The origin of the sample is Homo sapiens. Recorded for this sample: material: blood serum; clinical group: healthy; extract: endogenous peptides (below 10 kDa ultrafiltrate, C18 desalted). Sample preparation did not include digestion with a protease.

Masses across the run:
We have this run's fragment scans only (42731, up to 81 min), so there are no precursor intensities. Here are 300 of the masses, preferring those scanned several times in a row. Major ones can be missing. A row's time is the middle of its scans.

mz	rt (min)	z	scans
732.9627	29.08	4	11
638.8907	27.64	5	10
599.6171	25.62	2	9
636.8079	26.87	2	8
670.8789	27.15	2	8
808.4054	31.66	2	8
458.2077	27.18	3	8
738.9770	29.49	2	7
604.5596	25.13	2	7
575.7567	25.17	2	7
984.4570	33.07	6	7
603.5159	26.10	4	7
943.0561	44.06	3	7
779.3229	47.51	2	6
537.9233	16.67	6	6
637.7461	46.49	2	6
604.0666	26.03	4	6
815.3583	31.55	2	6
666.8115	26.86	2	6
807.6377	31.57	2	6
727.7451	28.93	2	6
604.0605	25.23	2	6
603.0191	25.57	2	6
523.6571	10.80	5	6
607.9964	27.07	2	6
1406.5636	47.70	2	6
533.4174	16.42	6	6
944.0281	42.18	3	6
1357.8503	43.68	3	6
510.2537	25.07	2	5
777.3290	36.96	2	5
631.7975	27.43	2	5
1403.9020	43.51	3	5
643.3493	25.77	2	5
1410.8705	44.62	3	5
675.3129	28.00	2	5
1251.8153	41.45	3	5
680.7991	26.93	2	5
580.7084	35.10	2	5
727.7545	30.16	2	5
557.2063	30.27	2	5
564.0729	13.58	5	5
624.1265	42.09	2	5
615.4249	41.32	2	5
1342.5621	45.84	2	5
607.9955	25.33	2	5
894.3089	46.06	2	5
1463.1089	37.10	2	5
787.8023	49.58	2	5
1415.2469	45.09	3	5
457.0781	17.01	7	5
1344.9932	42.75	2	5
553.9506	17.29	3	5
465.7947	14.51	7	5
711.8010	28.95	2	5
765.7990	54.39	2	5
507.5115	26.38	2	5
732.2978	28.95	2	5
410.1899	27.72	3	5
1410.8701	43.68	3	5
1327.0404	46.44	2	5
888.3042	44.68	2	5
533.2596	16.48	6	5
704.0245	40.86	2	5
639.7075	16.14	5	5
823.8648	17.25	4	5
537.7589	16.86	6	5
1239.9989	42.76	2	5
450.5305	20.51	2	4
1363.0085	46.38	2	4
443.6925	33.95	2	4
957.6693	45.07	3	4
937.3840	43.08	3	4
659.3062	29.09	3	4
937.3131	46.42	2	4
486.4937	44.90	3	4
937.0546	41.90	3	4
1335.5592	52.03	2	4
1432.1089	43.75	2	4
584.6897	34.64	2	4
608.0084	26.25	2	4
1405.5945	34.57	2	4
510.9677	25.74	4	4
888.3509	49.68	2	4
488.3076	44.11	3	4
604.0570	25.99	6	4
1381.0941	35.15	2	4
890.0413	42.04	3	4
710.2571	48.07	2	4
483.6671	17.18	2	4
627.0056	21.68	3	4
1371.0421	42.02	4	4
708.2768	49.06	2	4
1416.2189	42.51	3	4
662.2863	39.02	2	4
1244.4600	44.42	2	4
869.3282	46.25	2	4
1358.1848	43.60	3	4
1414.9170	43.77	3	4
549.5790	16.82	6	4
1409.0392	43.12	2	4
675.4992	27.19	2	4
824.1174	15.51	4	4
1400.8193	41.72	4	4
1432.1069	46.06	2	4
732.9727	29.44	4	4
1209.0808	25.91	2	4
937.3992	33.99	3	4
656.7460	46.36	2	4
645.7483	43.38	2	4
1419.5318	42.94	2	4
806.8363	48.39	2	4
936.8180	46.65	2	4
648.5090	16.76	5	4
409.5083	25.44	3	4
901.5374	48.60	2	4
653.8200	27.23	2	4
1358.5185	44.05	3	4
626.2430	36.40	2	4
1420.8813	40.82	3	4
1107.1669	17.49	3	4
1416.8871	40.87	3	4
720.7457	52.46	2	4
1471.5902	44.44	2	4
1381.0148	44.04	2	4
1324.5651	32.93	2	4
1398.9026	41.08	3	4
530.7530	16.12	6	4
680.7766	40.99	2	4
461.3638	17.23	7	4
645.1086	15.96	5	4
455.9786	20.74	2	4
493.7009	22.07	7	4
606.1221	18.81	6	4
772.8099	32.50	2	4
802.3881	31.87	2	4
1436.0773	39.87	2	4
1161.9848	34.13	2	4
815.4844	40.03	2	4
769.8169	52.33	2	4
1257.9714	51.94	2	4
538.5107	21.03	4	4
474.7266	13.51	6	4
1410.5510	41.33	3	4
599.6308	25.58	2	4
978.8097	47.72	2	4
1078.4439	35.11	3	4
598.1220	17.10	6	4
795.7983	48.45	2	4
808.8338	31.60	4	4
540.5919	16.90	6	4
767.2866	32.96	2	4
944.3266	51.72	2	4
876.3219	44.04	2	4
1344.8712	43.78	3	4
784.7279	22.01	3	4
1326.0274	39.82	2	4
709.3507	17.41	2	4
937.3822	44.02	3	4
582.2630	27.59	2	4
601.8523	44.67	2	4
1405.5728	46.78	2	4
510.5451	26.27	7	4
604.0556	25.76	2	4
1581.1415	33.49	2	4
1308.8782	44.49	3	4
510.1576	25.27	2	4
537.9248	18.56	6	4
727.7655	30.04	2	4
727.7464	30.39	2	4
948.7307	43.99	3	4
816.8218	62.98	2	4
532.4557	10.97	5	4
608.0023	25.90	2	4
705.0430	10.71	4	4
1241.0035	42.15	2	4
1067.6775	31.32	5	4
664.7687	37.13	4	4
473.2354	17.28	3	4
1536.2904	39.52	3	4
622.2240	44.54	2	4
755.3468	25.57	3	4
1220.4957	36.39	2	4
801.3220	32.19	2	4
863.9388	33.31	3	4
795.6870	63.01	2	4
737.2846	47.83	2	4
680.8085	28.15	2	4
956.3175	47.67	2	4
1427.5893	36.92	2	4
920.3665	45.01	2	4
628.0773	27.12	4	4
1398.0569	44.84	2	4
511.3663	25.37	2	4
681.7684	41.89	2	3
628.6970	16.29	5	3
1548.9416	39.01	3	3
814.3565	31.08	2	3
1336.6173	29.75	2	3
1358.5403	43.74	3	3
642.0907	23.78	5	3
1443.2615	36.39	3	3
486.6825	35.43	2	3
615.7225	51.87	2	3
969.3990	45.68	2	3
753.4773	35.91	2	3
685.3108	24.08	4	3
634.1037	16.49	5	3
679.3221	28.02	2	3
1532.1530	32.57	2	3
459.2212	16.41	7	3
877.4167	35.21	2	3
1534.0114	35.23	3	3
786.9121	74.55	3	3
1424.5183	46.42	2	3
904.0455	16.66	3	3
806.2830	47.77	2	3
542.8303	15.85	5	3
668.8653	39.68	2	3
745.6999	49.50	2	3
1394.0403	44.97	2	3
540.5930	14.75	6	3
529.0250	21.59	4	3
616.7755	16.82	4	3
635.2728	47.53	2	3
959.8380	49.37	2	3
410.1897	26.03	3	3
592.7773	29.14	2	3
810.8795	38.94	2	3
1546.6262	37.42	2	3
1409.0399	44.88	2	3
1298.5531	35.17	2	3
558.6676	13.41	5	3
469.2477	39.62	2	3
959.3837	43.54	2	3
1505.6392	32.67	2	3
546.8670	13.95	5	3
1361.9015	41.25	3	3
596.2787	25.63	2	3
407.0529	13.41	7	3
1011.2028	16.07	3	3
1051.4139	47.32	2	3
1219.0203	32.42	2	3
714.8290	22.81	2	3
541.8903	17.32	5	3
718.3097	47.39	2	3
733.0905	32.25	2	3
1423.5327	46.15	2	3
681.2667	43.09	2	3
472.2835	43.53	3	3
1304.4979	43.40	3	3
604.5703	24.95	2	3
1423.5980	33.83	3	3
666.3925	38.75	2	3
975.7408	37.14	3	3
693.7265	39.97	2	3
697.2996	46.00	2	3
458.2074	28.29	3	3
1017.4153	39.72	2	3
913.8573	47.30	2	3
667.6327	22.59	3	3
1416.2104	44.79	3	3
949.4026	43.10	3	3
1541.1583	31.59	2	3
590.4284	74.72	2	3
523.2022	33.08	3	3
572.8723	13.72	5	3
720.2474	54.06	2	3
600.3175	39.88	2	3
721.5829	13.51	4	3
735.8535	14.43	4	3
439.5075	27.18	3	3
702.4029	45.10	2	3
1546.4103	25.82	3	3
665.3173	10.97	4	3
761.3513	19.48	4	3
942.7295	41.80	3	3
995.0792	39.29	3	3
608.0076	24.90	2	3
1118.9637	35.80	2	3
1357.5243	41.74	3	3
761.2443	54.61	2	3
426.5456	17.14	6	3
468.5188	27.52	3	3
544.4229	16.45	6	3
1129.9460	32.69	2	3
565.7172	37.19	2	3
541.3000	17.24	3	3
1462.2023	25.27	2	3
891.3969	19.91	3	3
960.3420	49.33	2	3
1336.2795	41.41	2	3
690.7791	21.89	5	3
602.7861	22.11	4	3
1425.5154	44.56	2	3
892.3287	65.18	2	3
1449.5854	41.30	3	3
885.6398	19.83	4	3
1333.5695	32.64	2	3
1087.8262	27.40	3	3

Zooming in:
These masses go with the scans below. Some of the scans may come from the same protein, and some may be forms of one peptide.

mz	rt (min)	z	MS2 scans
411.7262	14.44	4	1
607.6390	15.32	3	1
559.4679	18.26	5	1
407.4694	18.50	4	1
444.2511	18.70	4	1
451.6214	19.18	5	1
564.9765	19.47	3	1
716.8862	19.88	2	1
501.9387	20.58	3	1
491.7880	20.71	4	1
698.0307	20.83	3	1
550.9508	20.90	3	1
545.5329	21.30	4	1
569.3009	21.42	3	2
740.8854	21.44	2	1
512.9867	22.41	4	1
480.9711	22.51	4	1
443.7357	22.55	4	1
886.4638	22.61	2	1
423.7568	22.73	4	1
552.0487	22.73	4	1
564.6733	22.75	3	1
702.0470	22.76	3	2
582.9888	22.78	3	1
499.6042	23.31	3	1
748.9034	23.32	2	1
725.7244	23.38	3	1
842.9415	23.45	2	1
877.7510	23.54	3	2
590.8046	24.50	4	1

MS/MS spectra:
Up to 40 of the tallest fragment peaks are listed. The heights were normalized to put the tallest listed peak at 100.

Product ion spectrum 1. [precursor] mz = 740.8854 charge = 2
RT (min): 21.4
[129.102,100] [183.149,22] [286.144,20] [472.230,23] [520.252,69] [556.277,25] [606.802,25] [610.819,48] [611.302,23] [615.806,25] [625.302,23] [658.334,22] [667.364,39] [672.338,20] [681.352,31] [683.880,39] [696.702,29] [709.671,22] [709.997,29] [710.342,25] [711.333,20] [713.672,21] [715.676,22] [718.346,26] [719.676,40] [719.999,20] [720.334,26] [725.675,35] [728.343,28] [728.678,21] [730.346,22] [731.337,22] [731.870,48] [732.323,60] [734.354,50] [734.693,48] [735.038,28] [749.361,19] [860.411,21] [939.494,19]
What each peak is: 520.25 b4; 732.32 b6 +PD; 860.41 b7 +K; 681.35 b12^2; 667.36 y12-H2O^2; 472.23 b8-H2O^2; 615.81 b11-H2O^2; 731.87 p-H2O^2
Shortlist:
1. ERYAPDKTSTVLT	good

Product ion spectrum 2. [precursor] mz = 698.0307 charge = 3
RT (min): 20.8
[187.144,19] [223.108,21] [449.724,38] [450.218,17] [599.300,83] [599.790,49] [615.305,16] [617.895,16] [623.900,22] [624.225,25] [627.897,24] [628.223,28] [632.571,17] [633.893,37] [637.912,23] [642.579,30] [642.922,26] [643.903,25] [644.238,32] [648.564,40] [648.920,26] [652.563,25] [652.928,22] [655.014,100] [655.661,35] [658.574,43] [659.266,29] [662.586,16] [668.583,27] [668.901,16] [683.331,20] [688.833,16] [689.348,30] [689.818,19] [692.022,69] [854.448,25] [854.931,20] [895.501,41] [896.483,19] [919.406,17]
What each peak is: 449.72 y7^2; 599.30 y10^2 +AVE; 854.45 y15^2; 655.01 y17^3 +VR; 895.50 b8; 692.02 p-H2O^3
Shortlist:
1. EVRKAVPDAVESRYSRTE	tentative

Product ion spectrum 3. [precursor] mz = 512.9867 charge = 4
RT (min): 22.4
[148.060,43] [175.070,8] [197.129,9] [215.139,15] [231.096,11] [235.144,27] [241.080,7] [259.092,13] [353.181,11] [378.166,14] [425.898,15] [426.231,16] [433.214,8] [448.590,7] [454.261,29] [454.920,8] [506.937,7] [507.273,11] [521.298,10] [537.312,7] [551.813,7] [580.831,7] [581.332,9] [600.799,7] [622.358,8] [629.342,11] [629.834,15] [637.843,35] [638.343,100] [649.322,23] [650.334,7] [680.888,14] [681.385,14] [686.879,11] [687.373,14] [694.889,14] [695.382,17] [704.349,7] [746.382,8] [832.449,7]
What each peak is: 600.80 y10^2; 649.32 y11^2 +P; 433.21 y11^3; 231.10 b2 +TE; 378.17 b3 +F
Shortlist:
1. TEFMQDPDEEHLKKSSQ	good

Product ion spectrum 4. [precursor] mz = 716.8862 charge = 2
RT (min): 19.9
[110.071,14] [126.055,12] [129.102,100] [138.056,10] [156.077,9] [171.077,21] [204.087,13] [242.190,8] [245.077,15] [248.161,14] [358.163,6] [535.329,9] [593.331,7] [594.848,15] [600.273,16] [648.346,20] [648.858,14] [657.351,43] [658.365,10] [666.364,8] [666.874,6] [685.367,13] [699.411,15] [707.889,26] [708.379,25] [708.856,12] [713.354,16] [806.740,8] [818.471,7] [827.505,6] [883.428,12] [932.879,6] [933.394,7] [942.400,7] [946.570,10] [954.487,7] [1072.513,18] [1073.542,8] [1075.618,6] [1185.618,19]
What each peak is: 248.16 y2 +KT; 818.47 y7; 946.57 y8 +K; 1075.62 y9 +E; 594.85 y10^2 +L; 245.08 b2 +ED; 358.16 b3 +L; 1072.51 b9; 1185.62 b10 +L; 657.35 b11^2 +K; 699.41 y6-H2O; 648.35 b11-H2O^2; 707.89 p-H2O^2; 708.38 p-NH3^2
Shortlist:
1. EDLEKTRAELKT	firm

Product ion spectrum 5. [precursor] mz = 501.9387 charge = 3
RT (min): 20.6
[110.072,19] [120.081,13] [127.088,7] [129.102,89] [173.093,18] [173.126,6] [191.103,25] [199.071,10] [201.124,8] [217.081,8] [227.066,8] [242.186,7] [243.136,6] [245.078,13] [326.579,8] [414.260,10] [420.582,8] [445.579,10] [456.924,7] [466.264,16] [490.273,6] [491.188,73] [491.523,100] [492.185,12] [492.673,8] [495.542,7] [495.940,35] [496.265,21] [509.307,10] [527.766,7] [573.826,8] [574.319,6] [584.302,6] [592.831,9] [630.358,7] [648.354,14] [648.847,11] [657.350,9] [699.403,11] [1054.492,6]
Relative to scan 4, the neutral mass is about 71.04 Da heavier. Recurring here: scan 4's b2 and b11^2. Moved by the same mass, divided by the ion's charge: that scan's y10^2 to 630.36 (y11^2 here).
What each peak is: 191.10 y2 +TA; 509.31 y9^2; 573.83 y10^2 +E; 630.36 y11^2 +L; 420.58 y11^3; 245.08 b2 +ED; 657.35 b11^2; 173.09 y2-H2O; 227.07 b2-H2O; 527.77 b9-H2O^2; 584.30 b10-H2O^2; 648.35 b11-H2O^2; 648.85 b11-NH3^2; 217.08 a2; 495.94 p-H2O^3; 496.27 p-NH3^3
Shortlist:
1. EDLEKTRAELKTA	good

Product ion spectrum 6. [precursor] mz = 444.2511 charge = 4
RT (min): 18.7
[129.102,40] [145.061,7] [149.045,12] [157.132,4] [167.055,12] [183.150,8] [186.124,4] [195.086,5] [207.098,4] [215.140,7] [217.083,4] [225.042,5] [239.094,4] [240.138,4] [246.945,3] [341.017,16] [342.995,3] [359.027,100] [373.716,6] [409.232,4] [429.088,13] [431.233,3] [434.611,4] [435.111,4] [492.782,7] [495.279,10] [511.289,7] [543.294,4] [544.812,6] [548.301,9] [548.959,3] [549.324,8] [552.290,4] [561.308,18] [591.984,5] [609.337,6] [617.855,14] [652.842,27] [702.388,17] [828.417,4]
What each peak is: 373.72 y6^2; 431.23 y7^2 +D; 495.28 y8^2 +K; 544.81 y9^2 +V; 609.34 y10^2 +E; 652.84 y11^2 +S; 702.39 y12^2 +V; 511.29 y13^3 +K; 217.08 y2-NH3; 215.14 a2
Shortlist:
1. LEKVSEVKDTVRRQS	firm

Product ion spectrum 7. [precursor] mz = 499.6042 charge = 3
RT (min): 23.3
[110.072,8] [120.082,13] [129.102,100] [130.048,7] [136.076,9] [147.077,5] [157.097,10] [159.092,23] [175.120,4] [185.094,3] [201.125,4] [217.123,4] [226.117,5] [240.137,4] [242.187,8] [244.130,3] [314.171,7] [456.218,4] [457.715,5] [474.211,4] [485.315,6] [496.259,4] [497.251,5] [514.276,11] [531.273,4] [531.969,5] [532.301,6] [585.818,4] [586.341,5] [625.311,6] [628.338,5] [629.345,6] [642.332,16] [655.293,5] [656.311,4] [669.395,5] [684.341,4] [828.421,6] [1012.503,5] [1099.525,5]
What each peak is: 147.08 y1 +Q; 514.28 y4 +RPN; 642.33 y5 +Q; 828.42 y6 +W; 1012.50 y8 +PS; 1099.53 y9 +S; 157.10 b2 +GV; 485.32 b5 +IKS; 669.40 b7 +PS; 130.05 y1-NH3; 497.25 y4-NH3; 625.31 y5-NH3; 129.10 a2; 242.19 a3; 185.09 SP internal; 159.09 imm W
Shortlist:
1. GVIKSPSWQRPNQ	firm

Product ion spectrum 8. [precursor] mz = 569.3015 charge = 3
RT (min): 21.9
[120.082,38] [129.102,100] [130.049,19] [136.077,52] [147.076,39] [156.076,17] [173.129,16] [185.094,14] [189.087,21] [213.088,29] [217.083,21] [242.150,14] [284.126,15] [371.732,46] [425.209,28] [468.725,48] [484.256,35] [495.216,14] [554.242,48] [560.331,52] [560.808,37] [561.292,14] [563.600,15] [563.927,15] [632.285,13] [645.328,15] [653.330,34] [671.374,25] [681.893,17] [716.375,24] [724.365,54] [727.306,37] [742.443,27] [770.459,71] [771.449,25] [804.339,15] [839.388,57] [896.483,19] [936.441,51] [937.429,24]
What each peak is: 425.21 y3 +SRY; 653.33 y5 +VE; 724.37 y6 +A; 839.39 y7 +D; 936.44 y8 +P; 468.73 y8^2; 217.08 b2 +SE; 671.37 b6; 770.46 b7 +V; 189.09 a2; 284.13 PDA internal; 136.08 imm Y
Shortlist:
1. SEVRKAVPDAVESRY	firm

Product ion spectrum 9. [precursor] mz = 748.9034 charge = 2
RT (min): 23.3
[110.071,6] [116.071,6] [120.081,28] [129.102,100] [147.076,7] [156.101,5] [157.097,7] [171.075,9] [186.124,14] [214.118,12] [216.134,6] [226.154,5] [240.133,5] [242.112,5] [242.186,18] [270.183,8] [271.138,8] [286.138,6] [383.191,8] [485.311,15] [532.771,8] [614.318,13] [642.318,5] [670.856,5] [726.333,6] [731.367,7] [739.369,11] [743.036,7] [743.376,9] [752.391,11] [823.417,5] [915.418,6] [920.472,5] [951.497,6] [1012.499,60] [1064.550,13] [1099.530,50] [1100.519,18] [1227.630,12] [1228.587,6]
Same neutral mass as scan 7, at another charge and at about the same time. Shared peaks include that scan's b2, b5, y1, y8 and y9.
What each peak is: 147.08 y1 +Q; 1012.50 y8; 1099.53 y9 +S; 1227.63 y10 +K; 614.32 y10^2; 670.86 y11^2 +I; 157.10 b2 +GV; 270.18 b3 +I; 485.31 b5 +KS; 129.10 a2; 242.19 a3; 216.13 KS internal; 752.39 PSWQRP internal
Shortlist:
1. GVIKSPSWQRPNQ	good

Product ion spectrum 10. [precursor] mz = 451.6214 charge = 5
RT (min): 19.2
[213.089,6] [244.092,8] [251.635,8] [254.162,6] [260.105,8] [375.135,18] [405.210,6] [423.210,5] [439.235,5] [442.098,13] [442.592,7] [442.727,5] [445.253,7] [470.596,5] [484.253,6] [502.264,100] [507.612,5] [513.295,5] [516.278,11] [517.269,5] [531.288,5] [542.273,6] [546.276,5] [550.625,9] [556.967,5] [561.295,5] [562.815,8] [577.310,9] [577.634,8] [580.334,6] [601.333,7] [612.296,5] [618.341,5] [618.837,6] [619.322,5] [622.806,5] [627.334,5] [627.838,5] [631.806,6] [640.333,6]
What each peak is: 405.21 y3 +RTE; 502.26 y4 +P; 251.64 y4^2; 601.33 y5 +V; 516.28 y9^2; 580.33 y10^2 +K; 470.60 y12^3 +HL; 627.33 y16^3; 260.11 b2 +MQ; 375.14 b3 +D; 484.25 y4-H2O; 213.09 DP internal; 244.09 QD internal; 254.16 PR internal
Shortlist:
1. MQDPDEEHLKKSSQVPRTE	good

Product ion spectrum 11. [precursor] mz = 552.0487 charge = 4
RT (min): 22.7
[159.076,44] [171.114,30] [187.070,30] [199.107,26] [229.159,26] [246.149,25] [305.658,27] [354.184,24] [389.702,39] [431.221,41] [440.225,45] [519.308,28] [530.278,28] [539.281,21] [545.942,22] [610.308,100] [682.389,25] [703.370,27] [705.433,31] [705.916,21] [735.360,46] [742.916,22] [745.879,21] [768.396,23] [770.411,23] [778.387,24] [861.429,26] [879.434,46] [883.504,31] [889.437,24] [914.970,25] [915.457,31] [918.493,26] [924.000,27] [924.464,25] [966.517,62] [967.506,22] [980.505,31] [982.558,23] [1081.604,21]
What each peak is: 246.15 y2 +VQ; 918.49 y8; 610.31 b5; 305.66 b5^2; 354.18 b6^2 +P; 778.39 b7 +A; 389.70 b7^2; 879.43 b8 +T; 440.23 b8^2; 539.28 b10^2 +PT; 980.51 b18^2; 530.28 y5-NH3; 861.43 b8-H2O; 431.22 b8-H2O^2; 914.97 b17-H2O^2; 915.46 b17-NH3^2; 171.11 TP-CO internal; 199.11 TP internal
Shortlist:
1. TRHSQPATPTPLQSRTSIVQ	good

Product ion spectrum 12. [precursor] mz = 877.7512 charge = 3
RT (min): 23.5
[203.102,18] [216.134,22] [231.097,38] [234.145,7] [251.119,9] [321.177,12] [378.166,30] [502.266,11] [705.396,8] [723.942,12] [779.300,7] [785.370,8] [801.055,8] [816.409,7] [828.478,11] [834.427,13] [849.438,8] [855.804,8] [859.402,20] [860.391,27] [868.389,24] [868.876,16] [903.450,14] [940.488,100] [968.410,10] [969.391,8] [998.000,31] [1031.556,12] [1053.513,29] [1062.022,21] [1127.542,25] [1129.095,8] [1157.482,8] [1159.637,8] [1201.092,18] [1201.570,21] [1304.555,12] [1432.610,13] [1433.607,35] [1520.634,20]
Against scan 3, the neutral mass is about 582.31 Da heavier. The peaks in common include scan 3's b2 and b3. Shifted by that mass, divided by the ion's charge: that scan's y11^2 to 940.49 (y16^2 here).
What each peak is: 502.27 y4; 816.41 y7 +SQV; 903.45 y8 +S; 1031.56 y9 +K; 1159.64 y10 +K; 705.40 y12^2 +HL; 834.43 y14^2 +EE; 940.49 y16^2 +PD; 998.00 y17^2 +D; 1062.02 y18^2 +Q; 1127.54 y19^2 +M; 1201.09 y20^2 +F; 801.06 y20^3; 231.10 b2 +TE; 378.17 b3 +F; 1053.51 y18-NH3^2; 203.10 a2; 216.13 KS internal
Shortlist:
1. TEFMQDPDEEHLKKSSQVPRTE	firm

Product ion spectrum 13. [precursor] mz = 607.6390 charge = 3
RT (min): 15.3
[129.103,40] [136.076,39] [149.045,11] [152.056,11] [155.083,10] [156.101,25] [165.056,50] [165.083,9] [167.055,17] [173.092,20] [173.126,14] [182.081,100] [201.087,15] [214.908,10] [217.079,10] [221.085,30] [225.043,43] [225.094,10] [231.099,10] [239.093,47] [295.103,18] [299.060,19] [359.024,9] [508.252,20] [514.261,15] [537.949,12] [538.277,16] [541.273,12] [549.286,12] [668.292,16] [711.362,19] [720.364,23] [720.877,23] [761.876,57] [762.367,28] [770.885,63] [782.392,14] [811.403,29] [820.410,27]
What each peak is: 182.08 y1 +Y; 201.09 b2 +AE; 668.29 b6; 720.36 b13^2; 770.89 b14^2 +T; 820.41 b15^2 +V; 711.36 b13-H2O^2; 761.88 b14-H2O^2; 762.37 b14-NH3^2; 811.40 b15-H2O^2; 173.09 a2; 231.10 TE internal; 136.08 imm Y
Shortlist:
1. AESHKDLGKKDTETVY	good

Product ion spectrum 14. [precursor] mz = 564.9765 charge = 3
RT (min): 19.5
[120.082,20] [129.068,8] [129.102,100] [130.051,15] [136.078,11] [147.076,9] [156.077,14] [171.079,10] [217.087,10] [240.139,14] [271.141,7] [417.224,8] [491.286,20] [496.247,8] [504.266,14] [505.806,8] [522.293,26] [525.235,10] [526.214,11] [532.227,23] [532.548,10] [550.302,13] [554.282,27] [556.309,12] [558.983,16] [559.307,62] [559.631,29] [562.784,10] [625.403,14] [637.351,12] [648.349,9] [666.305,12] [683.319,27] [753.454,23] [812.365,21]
What each peak is: 147.08 y1 +Q; 417.22 y3 +RN; 554.28 y4 +H; 683.32 y5 +E; 812.37 y6 +E; 625.40 b5; 753.45 b6 +Q; 505.81 b8^2 +KE; 130.05 y1-NH3; 666.31 y5-NH3; 558.98 p-H2O^3; 559.31 p-NH3^3
Shortlist:
1. ELRLLQKEEHRNQ	firm

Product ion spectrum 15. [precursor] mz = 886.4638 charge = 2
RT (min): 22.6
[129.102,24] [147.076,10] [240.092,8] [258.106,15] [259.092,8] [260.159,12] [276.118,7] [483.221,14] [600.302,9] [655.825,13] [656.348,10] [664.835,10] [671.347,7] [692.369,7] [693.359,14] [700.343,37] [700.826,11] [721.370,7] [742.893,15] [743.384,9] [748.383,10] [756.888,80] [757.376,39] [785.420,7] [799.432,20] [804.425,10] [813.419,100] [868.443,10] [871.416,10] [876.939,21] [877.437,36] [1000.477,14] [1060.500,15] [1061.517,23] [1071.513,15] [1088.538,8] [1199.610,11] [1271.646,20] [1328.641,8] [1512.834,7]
What each peak is: 147.08 y1 +Q; 260.16 y2 +L; 671.35 b5; 871.42 b7 +AE; 1000.48 b8 +E; 1071.51 b9 +A; 1199.61 b10 +K; 600.30 b10^2; 1328.64 b11 +E; 664.84 b11^2; 700.34 b12^2 +A; 756.89 b13^2 +L; 813.42 b14^2 +L; 655.83 b11-H2O^2; 748.38 b13-NH3^2; 804.43 b14-H2O^2; 258.11 QE internal; 259.09 EE internal
Shortlist:
1. KERQEAEEAKEALLQ	firm

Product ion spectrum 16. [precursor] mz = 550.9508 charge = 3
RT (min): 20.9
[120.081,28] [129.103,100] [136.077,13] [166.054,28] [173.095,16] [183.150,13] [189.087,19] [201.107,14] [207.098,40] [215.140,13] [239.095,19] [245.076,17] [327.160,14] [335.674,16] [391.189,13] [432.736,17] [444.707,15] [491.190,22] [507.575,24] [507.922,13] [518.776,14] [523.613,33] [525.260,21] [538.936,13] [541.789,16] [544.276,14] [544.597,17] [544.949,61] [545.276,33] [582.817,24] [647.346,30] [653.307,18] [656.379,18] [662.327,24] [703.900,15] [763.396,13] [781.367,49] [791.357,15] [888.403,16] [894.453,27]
Against scan 5, this peptide measures about 147.04 Da heavier. The peaks in common include that scan's b2. Moved by the same mass, divided by the ion's charge: scan 5's y9^2 to 582.82 (y10^2 here), y10^2 to 647.35 (y11^2 here).
What each peak is: 166.05 y1 +M(+15.99); 518.78 y9^2; 582.82 y10^2 +K; 647.35 y11^2 +E; 703.90 y12^2 +L; 245.08 b2 +ED; 544.95 p-H2O^3; 545.28 p-NH3^3
Shortlist:
1. EDLEKTRAELKTAM(+15.99)	good

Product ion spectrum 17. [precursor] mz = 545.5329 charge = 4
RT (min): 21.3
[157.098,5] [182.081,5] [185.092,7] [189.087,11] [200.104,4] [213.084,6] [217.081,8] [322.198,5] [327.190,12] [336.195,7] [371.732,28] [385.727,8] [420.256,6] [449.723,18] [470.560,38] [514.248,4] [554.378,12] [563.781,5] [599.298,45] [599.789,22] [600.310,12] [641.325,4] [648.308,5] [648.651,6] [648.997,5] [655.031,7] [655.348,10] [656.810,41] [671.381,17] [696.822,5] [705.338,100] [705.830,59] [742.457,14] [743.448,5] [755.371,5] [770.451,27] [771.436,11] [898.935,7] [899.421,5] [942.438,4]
Compared with scan 8, the neutral mass is about 473.22 Da heavier. Recurring here: scan 8's b2, b6 and b7. Shifted by that mass, divided by the ion's charge: scan 8's y8^2 to 705.34 (y12^2 here).
What each peak is: 449.72 y7^2; 514.25 y8^2 +E; 563.78 y9^2 +V; 599.30 y10^2 +A; 656.81 y11^2 +D; 705.34 y12^2 +P; 470.56 y12^3; 217.08 b2 +SE; 671.38 b6; 336.20 b6^2; 770.45 b7 +V; 385.73 b7^2; 696.82 y12-NH3^2; 327.19 b6-H2O^2; 189.09 a2; 742.46 a7
Shortlist:
1. SEVRKAVPDAVESRYSRTE	good

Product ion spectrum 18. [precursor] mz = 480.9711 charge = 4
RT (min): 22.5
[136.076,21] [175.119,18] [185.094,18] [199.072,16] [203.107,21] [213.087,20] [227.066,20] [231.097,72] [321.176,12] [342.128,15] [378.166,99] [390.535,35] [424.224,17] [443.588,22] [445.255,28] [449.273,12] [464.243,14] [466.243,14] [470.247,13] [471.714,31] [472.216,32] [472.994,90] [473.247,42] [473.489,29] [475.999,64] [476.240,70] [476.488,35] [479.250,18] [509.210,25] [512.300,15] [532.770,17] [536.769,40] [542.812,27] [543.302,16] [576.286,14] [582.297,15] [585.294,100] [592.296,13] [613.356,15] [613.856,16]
Relative to scan 3, this peptide measures about 128.06 Da lighter. Recurring here: scan 3's b2 and b3. Shifted by that mass, divided by the ion's charge: that scan's y10^2 to 536.77 (y9^2 here), y11^2 to 585.29 (y10^2 here), y11^3 to 390.54 (y10^3 here).
What each peak is: 321.18 y3 +KSS; 449.27 y4 +K; 479.25 y8^2; 536.77 y9^2 +D; 585.29 y10^2 +P; 390.54 y10^3; 231.10 b2 +TE; 378.17 b3 +F; 509.21 b4 +M; 470.25 y8-H2O^2; 576.29 y10-H2O^2; 213.09 b2-H2O; 342.13 PDE internal
Shortlist:
1. TEFMQDPDEEHLKKSS	firm

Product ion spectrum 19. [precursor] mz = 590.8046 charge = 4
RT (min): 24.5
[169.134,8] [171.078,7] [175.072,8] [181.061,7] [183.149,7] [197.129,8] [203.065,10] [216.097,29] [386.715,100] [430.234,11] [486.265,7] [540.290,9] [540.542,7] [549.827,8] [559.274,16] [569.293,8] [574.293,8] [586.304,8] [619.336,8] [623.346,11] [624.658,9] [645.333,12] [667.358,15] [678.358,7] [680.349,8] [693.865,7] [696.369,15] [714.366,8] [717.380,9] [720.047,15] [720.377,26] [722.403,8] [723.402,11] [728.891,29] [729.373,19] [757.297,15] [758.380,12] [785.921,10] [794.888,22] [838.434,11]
What each peak is: 430.23 y4; 386.72 y6^2 +WR; 559.27 y9^2 +TED; 624.66 y15^3; 667.36 y16^3 +K; 696.37 y17^3 +S; 720.05 y18^3 +A; 540.29 y18^4; 758.38 y19^3 +D; 203.07 b2 +SD; 794.89 b14^2; 175.07 a2; 586.30 p-H2O^4; 540.54 y18^4 M+1; 720.38 y18^3 M+1
Shortlist:
1. SDASKKRLIEDTEDWRPRTG	good

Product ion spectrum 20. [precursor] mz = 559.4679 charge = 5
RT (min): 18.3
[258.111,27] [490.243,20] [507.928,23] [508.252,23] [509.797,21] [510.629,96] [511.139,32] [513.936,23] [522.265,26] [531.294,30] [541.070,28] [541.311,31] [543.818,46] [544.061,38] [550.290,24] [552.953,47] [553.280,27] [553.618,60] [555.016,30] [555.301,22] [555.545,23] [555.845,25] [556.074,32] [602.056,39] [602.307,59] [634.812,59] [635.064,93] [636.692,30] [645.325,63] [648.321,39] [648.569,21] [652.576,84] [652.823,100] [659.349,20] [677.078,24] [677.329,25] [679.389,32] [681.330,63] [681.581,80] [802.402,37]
What each peak is: 531.29 y4; 602.31 y10^2; 652.82 y11^2 +T; 802.40 y20^3; 258.11 b3 +ADA; 556.07 p-NH3^5
Shortlist:
1. ADAMAKDRSEEERTTEAEKNERVQ	good

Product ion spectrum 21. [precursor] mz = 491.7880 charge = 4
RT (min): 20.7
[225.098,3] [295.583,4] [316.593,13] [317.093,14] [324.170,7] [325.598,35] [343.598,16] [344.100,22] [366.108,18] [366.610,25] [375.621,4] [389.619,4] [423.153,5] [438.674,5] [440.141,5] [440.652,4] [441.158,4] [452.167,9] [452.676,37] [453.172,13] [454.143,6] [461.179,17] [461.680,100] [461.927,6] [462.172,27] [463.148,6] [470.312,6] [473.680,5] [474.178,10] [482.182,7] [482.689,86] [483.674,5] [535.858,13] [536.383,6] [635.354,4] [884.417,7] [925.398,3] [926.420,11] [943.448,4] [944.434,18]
What each peak is: 535.86 y9^2; 225.10 b2 +HS; 324.17 b3 +V
Shortlist:
1. HSVPDSSALPTKRKTVKL	tentative

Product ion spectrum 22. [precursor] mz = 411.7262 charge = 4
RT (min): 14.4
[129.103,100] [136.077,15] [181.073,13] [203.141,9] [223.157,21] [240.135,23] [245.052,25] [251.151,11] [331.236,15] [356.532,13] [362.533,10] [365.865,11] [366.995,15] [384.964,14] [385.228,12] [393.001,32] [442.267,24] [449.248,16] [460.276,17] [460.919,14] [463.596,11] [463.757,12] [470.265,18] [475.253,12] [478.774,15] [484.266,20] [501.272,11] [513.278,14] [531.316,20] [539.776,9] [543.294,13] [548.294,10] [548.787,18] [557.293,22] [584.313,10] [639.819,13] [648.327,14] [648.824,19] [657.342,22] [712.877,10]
What each peak is: 203.14 y2 +LA; 331.24 y3 +K; 460.28 y4 +E; 531.32 y5 +A; 385.23 b6^2; 557.29 b9^2 +QSE; 657.34 b11^2 +AE; 442.27 y4-H2O; 543.29 y10-NH3^2; 484.27 b8-NH3^2; 548.29 b9-H2O^2; 548.79 b9-NH3^2; 648.33 b11-H2O^2; 648.82 b11-NH3^2; 712.88 b12-NH3^2
Shortlist:
1. QERKRAQSEAEKLA	good

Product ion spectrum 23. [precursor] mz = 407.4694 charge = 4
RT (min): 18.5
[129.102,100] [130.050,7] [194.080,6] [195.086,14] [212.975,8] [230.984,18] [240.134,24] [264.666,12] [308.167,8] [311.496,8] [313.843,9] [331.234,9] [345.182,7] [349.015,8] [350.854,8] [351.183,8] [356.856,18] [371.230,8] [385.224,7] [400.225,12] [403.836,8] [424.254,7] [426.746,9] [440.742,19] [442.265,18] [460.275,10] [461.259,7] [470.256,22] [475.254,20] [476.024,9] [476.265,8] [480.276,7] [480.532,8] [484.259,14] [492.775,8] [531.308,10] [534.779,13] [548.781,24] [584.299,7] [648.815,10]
Relative to scan 22, this peptide measures about 17.03 Da lighter. Shared peaks include that scan's y3, y4 and y5. Moved by the same mass, divided by the ion's charge: that scan's b9^2 to 548.78, b11^2 to 648.82.
What each peak is: 331.23 y3 +KLA; 460.28 y4 +E; 531.31 y5 +A; 440.74 b7^2; 484.26 b8^2 +S; 548.78 b9^2 +E; 584.30 b10^2 +A; 648.82 b11^2 +E; 442.27 y4-H2O; 475.25 b8-H2O^2; 371.23 EKL internal
Shortlist:
1. (-17.03)-QERKRAQSEAEKLA	good

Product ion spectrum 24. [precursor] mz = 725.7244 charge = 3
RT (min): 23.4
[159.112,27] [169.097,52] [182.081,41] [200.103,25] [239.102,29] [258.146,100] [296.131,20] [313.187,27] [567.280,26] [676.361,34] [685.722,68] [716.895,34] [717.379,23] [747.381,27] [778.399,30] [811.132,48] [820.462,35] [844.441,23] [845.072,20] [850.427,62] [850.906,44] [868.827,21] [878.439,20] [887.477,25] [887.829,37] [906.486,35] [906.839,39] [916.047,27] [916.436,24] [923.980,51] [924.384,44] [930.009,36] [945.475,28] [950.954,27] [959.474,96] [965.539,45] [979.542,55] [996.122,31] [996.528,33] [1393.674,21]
What each peak is: 778.40 b7; 930.01 b17^2; 979.54 b18^2 +V; 200.10 y2-H2O; 844.44 y8-NH3; 959.47 b9-NH3
Shortlist:
1. RHSQPATPTPLQSRTSIVQA	tentative

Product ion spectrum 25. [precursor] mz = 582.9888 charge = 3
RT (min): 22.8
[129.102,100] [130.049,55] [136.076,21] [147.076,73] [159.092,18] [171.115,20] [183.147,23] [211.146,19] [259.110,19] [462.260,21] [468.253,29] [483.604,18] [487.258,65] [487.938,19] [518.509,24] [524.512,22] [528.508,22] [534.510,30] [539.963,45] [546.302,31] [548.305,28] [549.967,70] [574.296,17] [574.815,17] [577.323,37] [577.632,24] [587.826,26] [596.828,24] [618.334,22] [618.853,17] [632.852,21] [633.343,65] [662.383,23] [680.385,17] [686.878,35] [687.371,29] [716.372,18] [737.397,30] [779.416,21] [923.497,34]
What each peak is: 147.08 y1 +Q; 923.50 b8; 462.26 b8^2; 546.30 b10^2 +PA; 596.83 b11^2 +T; 130.05 y1-NH3; 587.83 b11-H2O^2; 686.88 b13-H2O^2; 687.37 b13-NH3^2; 577.32 p-NH3^3
Shortlist:
1. TVLTRHSQPATPTPLQ	good

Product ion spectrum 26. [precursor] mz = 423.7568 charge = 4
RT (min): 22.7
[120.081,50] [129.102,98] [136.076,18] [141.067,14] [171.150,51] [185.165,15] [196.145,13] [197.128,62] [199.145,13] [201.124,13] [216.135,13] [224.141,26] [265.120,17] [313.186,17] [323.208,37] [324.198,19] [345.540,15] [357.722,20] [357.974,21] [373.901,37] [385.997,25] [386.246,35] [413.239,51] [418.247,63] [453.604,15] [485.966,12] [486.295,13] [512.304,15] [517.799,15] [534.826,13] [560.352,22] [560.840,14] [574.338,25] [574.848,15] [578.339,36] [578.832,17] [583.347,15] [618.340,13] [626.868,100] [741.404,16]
What each peak is: 413.24 y4; 741.40 y7 +AEK; 534.83 y10^2 +KAK; 578.34 y11^2 +S; 626.87 y12^2 +P; 418.25 y12^3; 201.12 y2-H2O; 224.14 b2-H2O; 323.21 b3-H2O; 313.19 PSK internal
Shortlist:
1. QLVVPSKAKAEKPPLS	good

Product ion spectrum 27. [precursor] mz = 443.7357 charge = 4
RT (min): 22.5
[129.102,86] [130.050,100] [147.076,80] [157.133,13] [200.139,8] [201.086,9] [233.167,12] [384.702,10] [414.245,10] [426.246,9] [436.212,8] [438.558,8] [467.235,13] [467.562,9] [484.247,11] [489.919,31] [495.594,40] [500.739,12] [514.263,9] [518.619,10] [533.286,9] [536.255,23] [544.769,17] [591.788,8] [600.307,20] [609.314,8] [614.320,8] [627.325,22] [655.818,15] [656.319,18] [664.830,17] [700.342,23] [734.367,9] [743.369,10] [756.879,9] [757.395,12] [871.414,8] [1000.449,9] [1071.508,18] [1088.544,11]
The same neutral mass as scan 15, at another charge and at about the same time. The peaks in common include scan 15's b7, b9, b10^2, b11^2, b12^2, b13^2 and y1.
What each peak is: 147.08 y1 +Q; 414.25 b3 +KER; 871.41 b7; 436.21 b7^2; 500.74 b8^2 +E; 1071.51 b9 +A; 536.26 b9^2; 600.31 b10^2 +K; 664.83 b11^2 +E; 700.34 b12^2 +A; 467.24 b12^3; 756.88 b13^2 +L; 130.05 y1-NH3; 591.79 b10-NH3^2; 655.82 b11-H2O^2; 656.32 b11-NH3^2; 200.14 AK internal; 201.09 EA internal
Shortlist:
1. KERQEAEEAKEALLQ	firm

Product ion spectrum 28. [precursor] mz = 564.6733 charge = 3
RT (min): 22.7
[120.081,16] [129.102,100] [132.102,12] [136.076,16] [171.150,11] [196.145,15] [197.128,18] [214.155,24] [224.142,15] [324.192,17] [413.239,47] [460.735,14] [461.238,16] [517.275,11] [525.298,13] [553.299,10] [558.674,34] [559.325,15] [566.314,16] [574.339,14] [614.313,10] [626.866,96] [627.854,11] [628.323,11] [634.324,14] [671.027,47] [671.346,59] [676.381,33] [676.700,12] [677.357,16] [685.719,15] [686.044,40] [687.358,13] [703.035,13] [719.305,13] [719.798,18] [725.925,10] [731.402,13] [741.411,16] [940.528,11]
The same neutral mass as scan 26, at another charge and at about the same time. The peaks in common include scan 26's y4, y7 and y12^2.
What each peak is: 413.24 y4; 741.41 y7 +AEK; 940.53 y9 +AK; 626.87 y12^2 +PSK; 725.93 y14^2 +VV; 224.14 b2-H2O; 324.19 b3-NH3; 214.16 a2; 558.67 p-H2O^3
Shortlist:
1. QLVVPSKAKAEKPPLS	good

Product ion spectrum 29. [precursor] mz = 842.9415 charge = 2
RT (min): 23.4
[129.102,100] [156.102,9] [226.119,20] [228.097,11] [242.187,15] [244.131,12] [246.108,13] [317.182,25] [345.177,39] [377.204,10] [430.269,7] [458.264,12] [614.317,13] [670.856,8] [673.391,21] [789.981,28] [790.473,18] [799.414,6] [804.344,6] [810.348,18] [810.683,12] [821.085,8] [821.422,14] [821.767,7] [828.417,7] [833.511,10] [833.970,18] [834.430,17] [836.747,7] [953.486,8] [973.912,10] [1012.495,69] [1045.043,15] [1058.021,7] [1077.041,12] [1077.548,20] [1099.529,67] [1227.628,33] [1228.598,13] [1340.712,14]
Against scan 9, the neutral mass is about 188.08 Da heavier. Recurring here: that scan's y8, y9, y10, y10^2 and y11^2. Moved by the same mass: scan 9's b2 to 345.18 (b4 here), b3 to 458.26 (b5 here), b5 to 673.39 (b7 here).
What each peak is: 828.42 y6; 1012.50 y8 +PS; 1099.53 y9 +S; 1227.63 y10 +K; 614.32 y10^2; 1340.71 y11 +I; 670.86 y11^2; 799.41 y14^2 +TGV; 246.11 b3 +STG; 345.18 b4 +V; 458.26 b5 +I; 673.39 b7 +KS; 228.10 b3-H2O; 317.18 a4; 430.27 a5; 834.43 p-NH3^2; 242.19 IK internal
Shortlist:
1. STGVIKSPSWQRPNQ	firm

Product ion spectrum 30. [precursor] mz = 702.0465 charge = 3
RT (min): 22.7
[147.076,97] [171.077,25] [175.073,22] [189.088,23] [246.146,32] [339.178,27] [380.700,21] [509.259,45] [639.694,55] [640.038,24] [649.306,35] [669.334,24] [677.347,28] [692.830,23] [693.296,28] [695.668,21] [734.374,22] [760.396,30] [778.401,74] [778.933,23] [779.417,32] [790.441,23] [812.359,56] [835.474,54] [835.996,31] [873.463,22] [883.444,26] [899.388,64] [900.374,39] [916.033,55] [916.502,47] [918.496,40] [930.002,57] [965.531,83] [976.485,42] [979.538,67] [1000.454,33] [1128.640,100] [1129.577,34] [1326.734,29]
Against scan 11, the neutral mass is about 101.05 Da lighter. Shared peaks include that scan's y2 and y8. Shifted by that mass, divided by the ion's charge: that scan's b5 to 509.26 (b4 here), b7 to 677.35 (b6 here), b7^2 to 339.18 (b6^2 here), b8 to 778.40 (b7 here), b18^2 to 930.00 (b17^2 here).
What each peak is: 147.08 y1 +Q; 246.15 y2 +V; 790.44 y7; 918.50 y8 +Q; 1128.64 y10 +PL; 1326.73 y12 +PT; 509.26 b4; 677.35 b6 +PA; 339.18 b6^2; 778.40 b7 +T; 976.49 b9 +PT; 779.42 b14^2; 873.46 b16^2 +TS; 930.00 b17^2 +I; 979.54 b18^2 +V; 760.40 b7-H2O; 380.70 b7-H2O^2; 171.08 TS-H2O internal; 189.09 TS internal
Shortlist:
1. RHSQPATPTPLQSRTSIVQ	firm

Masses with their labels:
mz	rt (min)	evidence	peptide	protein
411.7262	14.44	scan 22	QERKRAQSEAEKLA	MSN
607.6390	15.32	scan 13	AESHKDLGKKDTETVY	PECAM1
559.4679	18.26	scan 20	ADAMAKDRSEEERTTEAEKNERVQ	MSN
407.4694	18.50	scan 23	(-17.03)-QERKRAQSEAEKLA	MSN
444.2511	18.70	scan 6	LEKVSEVKDTVRRQS	FHOD1
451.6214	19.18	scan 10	MQDPDEEHLKKSSQVPRTE	PDLIM7
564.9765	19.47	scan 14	ELRLLQKEEHRNQ	STK10
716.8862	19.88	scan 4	EDLEKTRAELKT	MSN
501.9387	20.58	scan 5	EDLEKTRAELKTA	MSN
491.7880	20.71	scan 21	HSVPDSSALPTKRKTVKL (uncertain)	FHOD1, if the peptide is right
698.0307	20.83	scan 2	EVRKAVPDAVESRYSRTE (uncertain)	PECAM1, if the peptide is right
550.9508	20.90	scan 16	EDLEKTRAELKTAM(+15.99)	MSN
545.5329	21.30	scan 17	SEVRKAVPDAVESRYSRTE	PECAM1
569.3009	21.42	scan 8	SEVRKAVPDAVESRY	PECAM1
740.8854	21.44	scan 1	ERYAPDKTSTVLT	PDLIM7
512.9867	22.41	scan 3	TEFMQDPDEEHLKKSSQ	PDLIM7
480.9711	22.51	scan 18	TEFMQDPDEEHLKKSS	PDLIM7
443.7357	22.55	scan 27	KERQEAEEAKEALLQ	MSN
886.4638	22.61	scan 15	KERQEAEEAKEALLQ	MSN
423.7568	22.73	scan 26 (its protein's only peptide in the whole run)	QLVVPSKAKAEKPPLS	TSC22D4 (rests on one peptide)
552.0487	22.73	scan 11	TRHSQPATPTPLQSRTSIVQ	PDLIM7
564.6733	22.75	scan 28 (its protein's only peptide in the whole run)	QLVVPSKAKAEKPPLS	TSC22D4 (rests on one peptide)
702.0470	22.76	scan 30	RHSQPATPTPLQSRTSIVQ	PDLIM7
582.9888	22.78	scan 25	TVLTRHSQPATPTPLQ	PDLIM7
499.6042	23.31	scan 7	GVIKSPSWQRPNQ	PDLIM5
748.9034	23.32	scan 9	GVIKSPSWQRPNQ	PDLIM5
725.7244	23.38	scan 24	RHSQPATPTPLQSRTSIVQA (uncertain)	PDLIM7, if the peptide is right
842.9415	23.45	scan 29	STGVIKSPSWQRPNQ	PDLIM5
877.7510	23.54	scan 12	TEFMQDPDEEHLKKSSQVPRTE	PDLIM7
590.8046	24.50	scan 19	SDASKKRLIEDTEDWRPRTG	PDLIM5

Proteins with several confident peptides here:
- Scans 1, 3, 10, 11, 12, 18, 25 and 30: 8 peptides of PDZ and LIM domain protein 7 (PDLIM7, Q9NR12). These scans cover residues 176-197 and 232-263 of its 457 residues. Scan 24 may belong here too.
- Scans 4, 5, 15, 16, 20, 22, 23 and 27: 6 peptides of Moesin (MSN, P26038). These scans cover residues 377-405, 454-467 and 496-519 of its 577 residues.
- Scans 7, 9, 19 and 29: 3 peptides of PDZ and LIM domain protein 5 (PDLIM5, Q96HC4). These scans cover residues 257-276 and 354-368 of its 596 residues.
- Scans 8, 13 and 17: 3 peptides of Platelet endothelial cell adhesion molecule (PECAM1, P16284). These scans cover residues 698-732 of its 738 residues. Scan 2 may belong here too.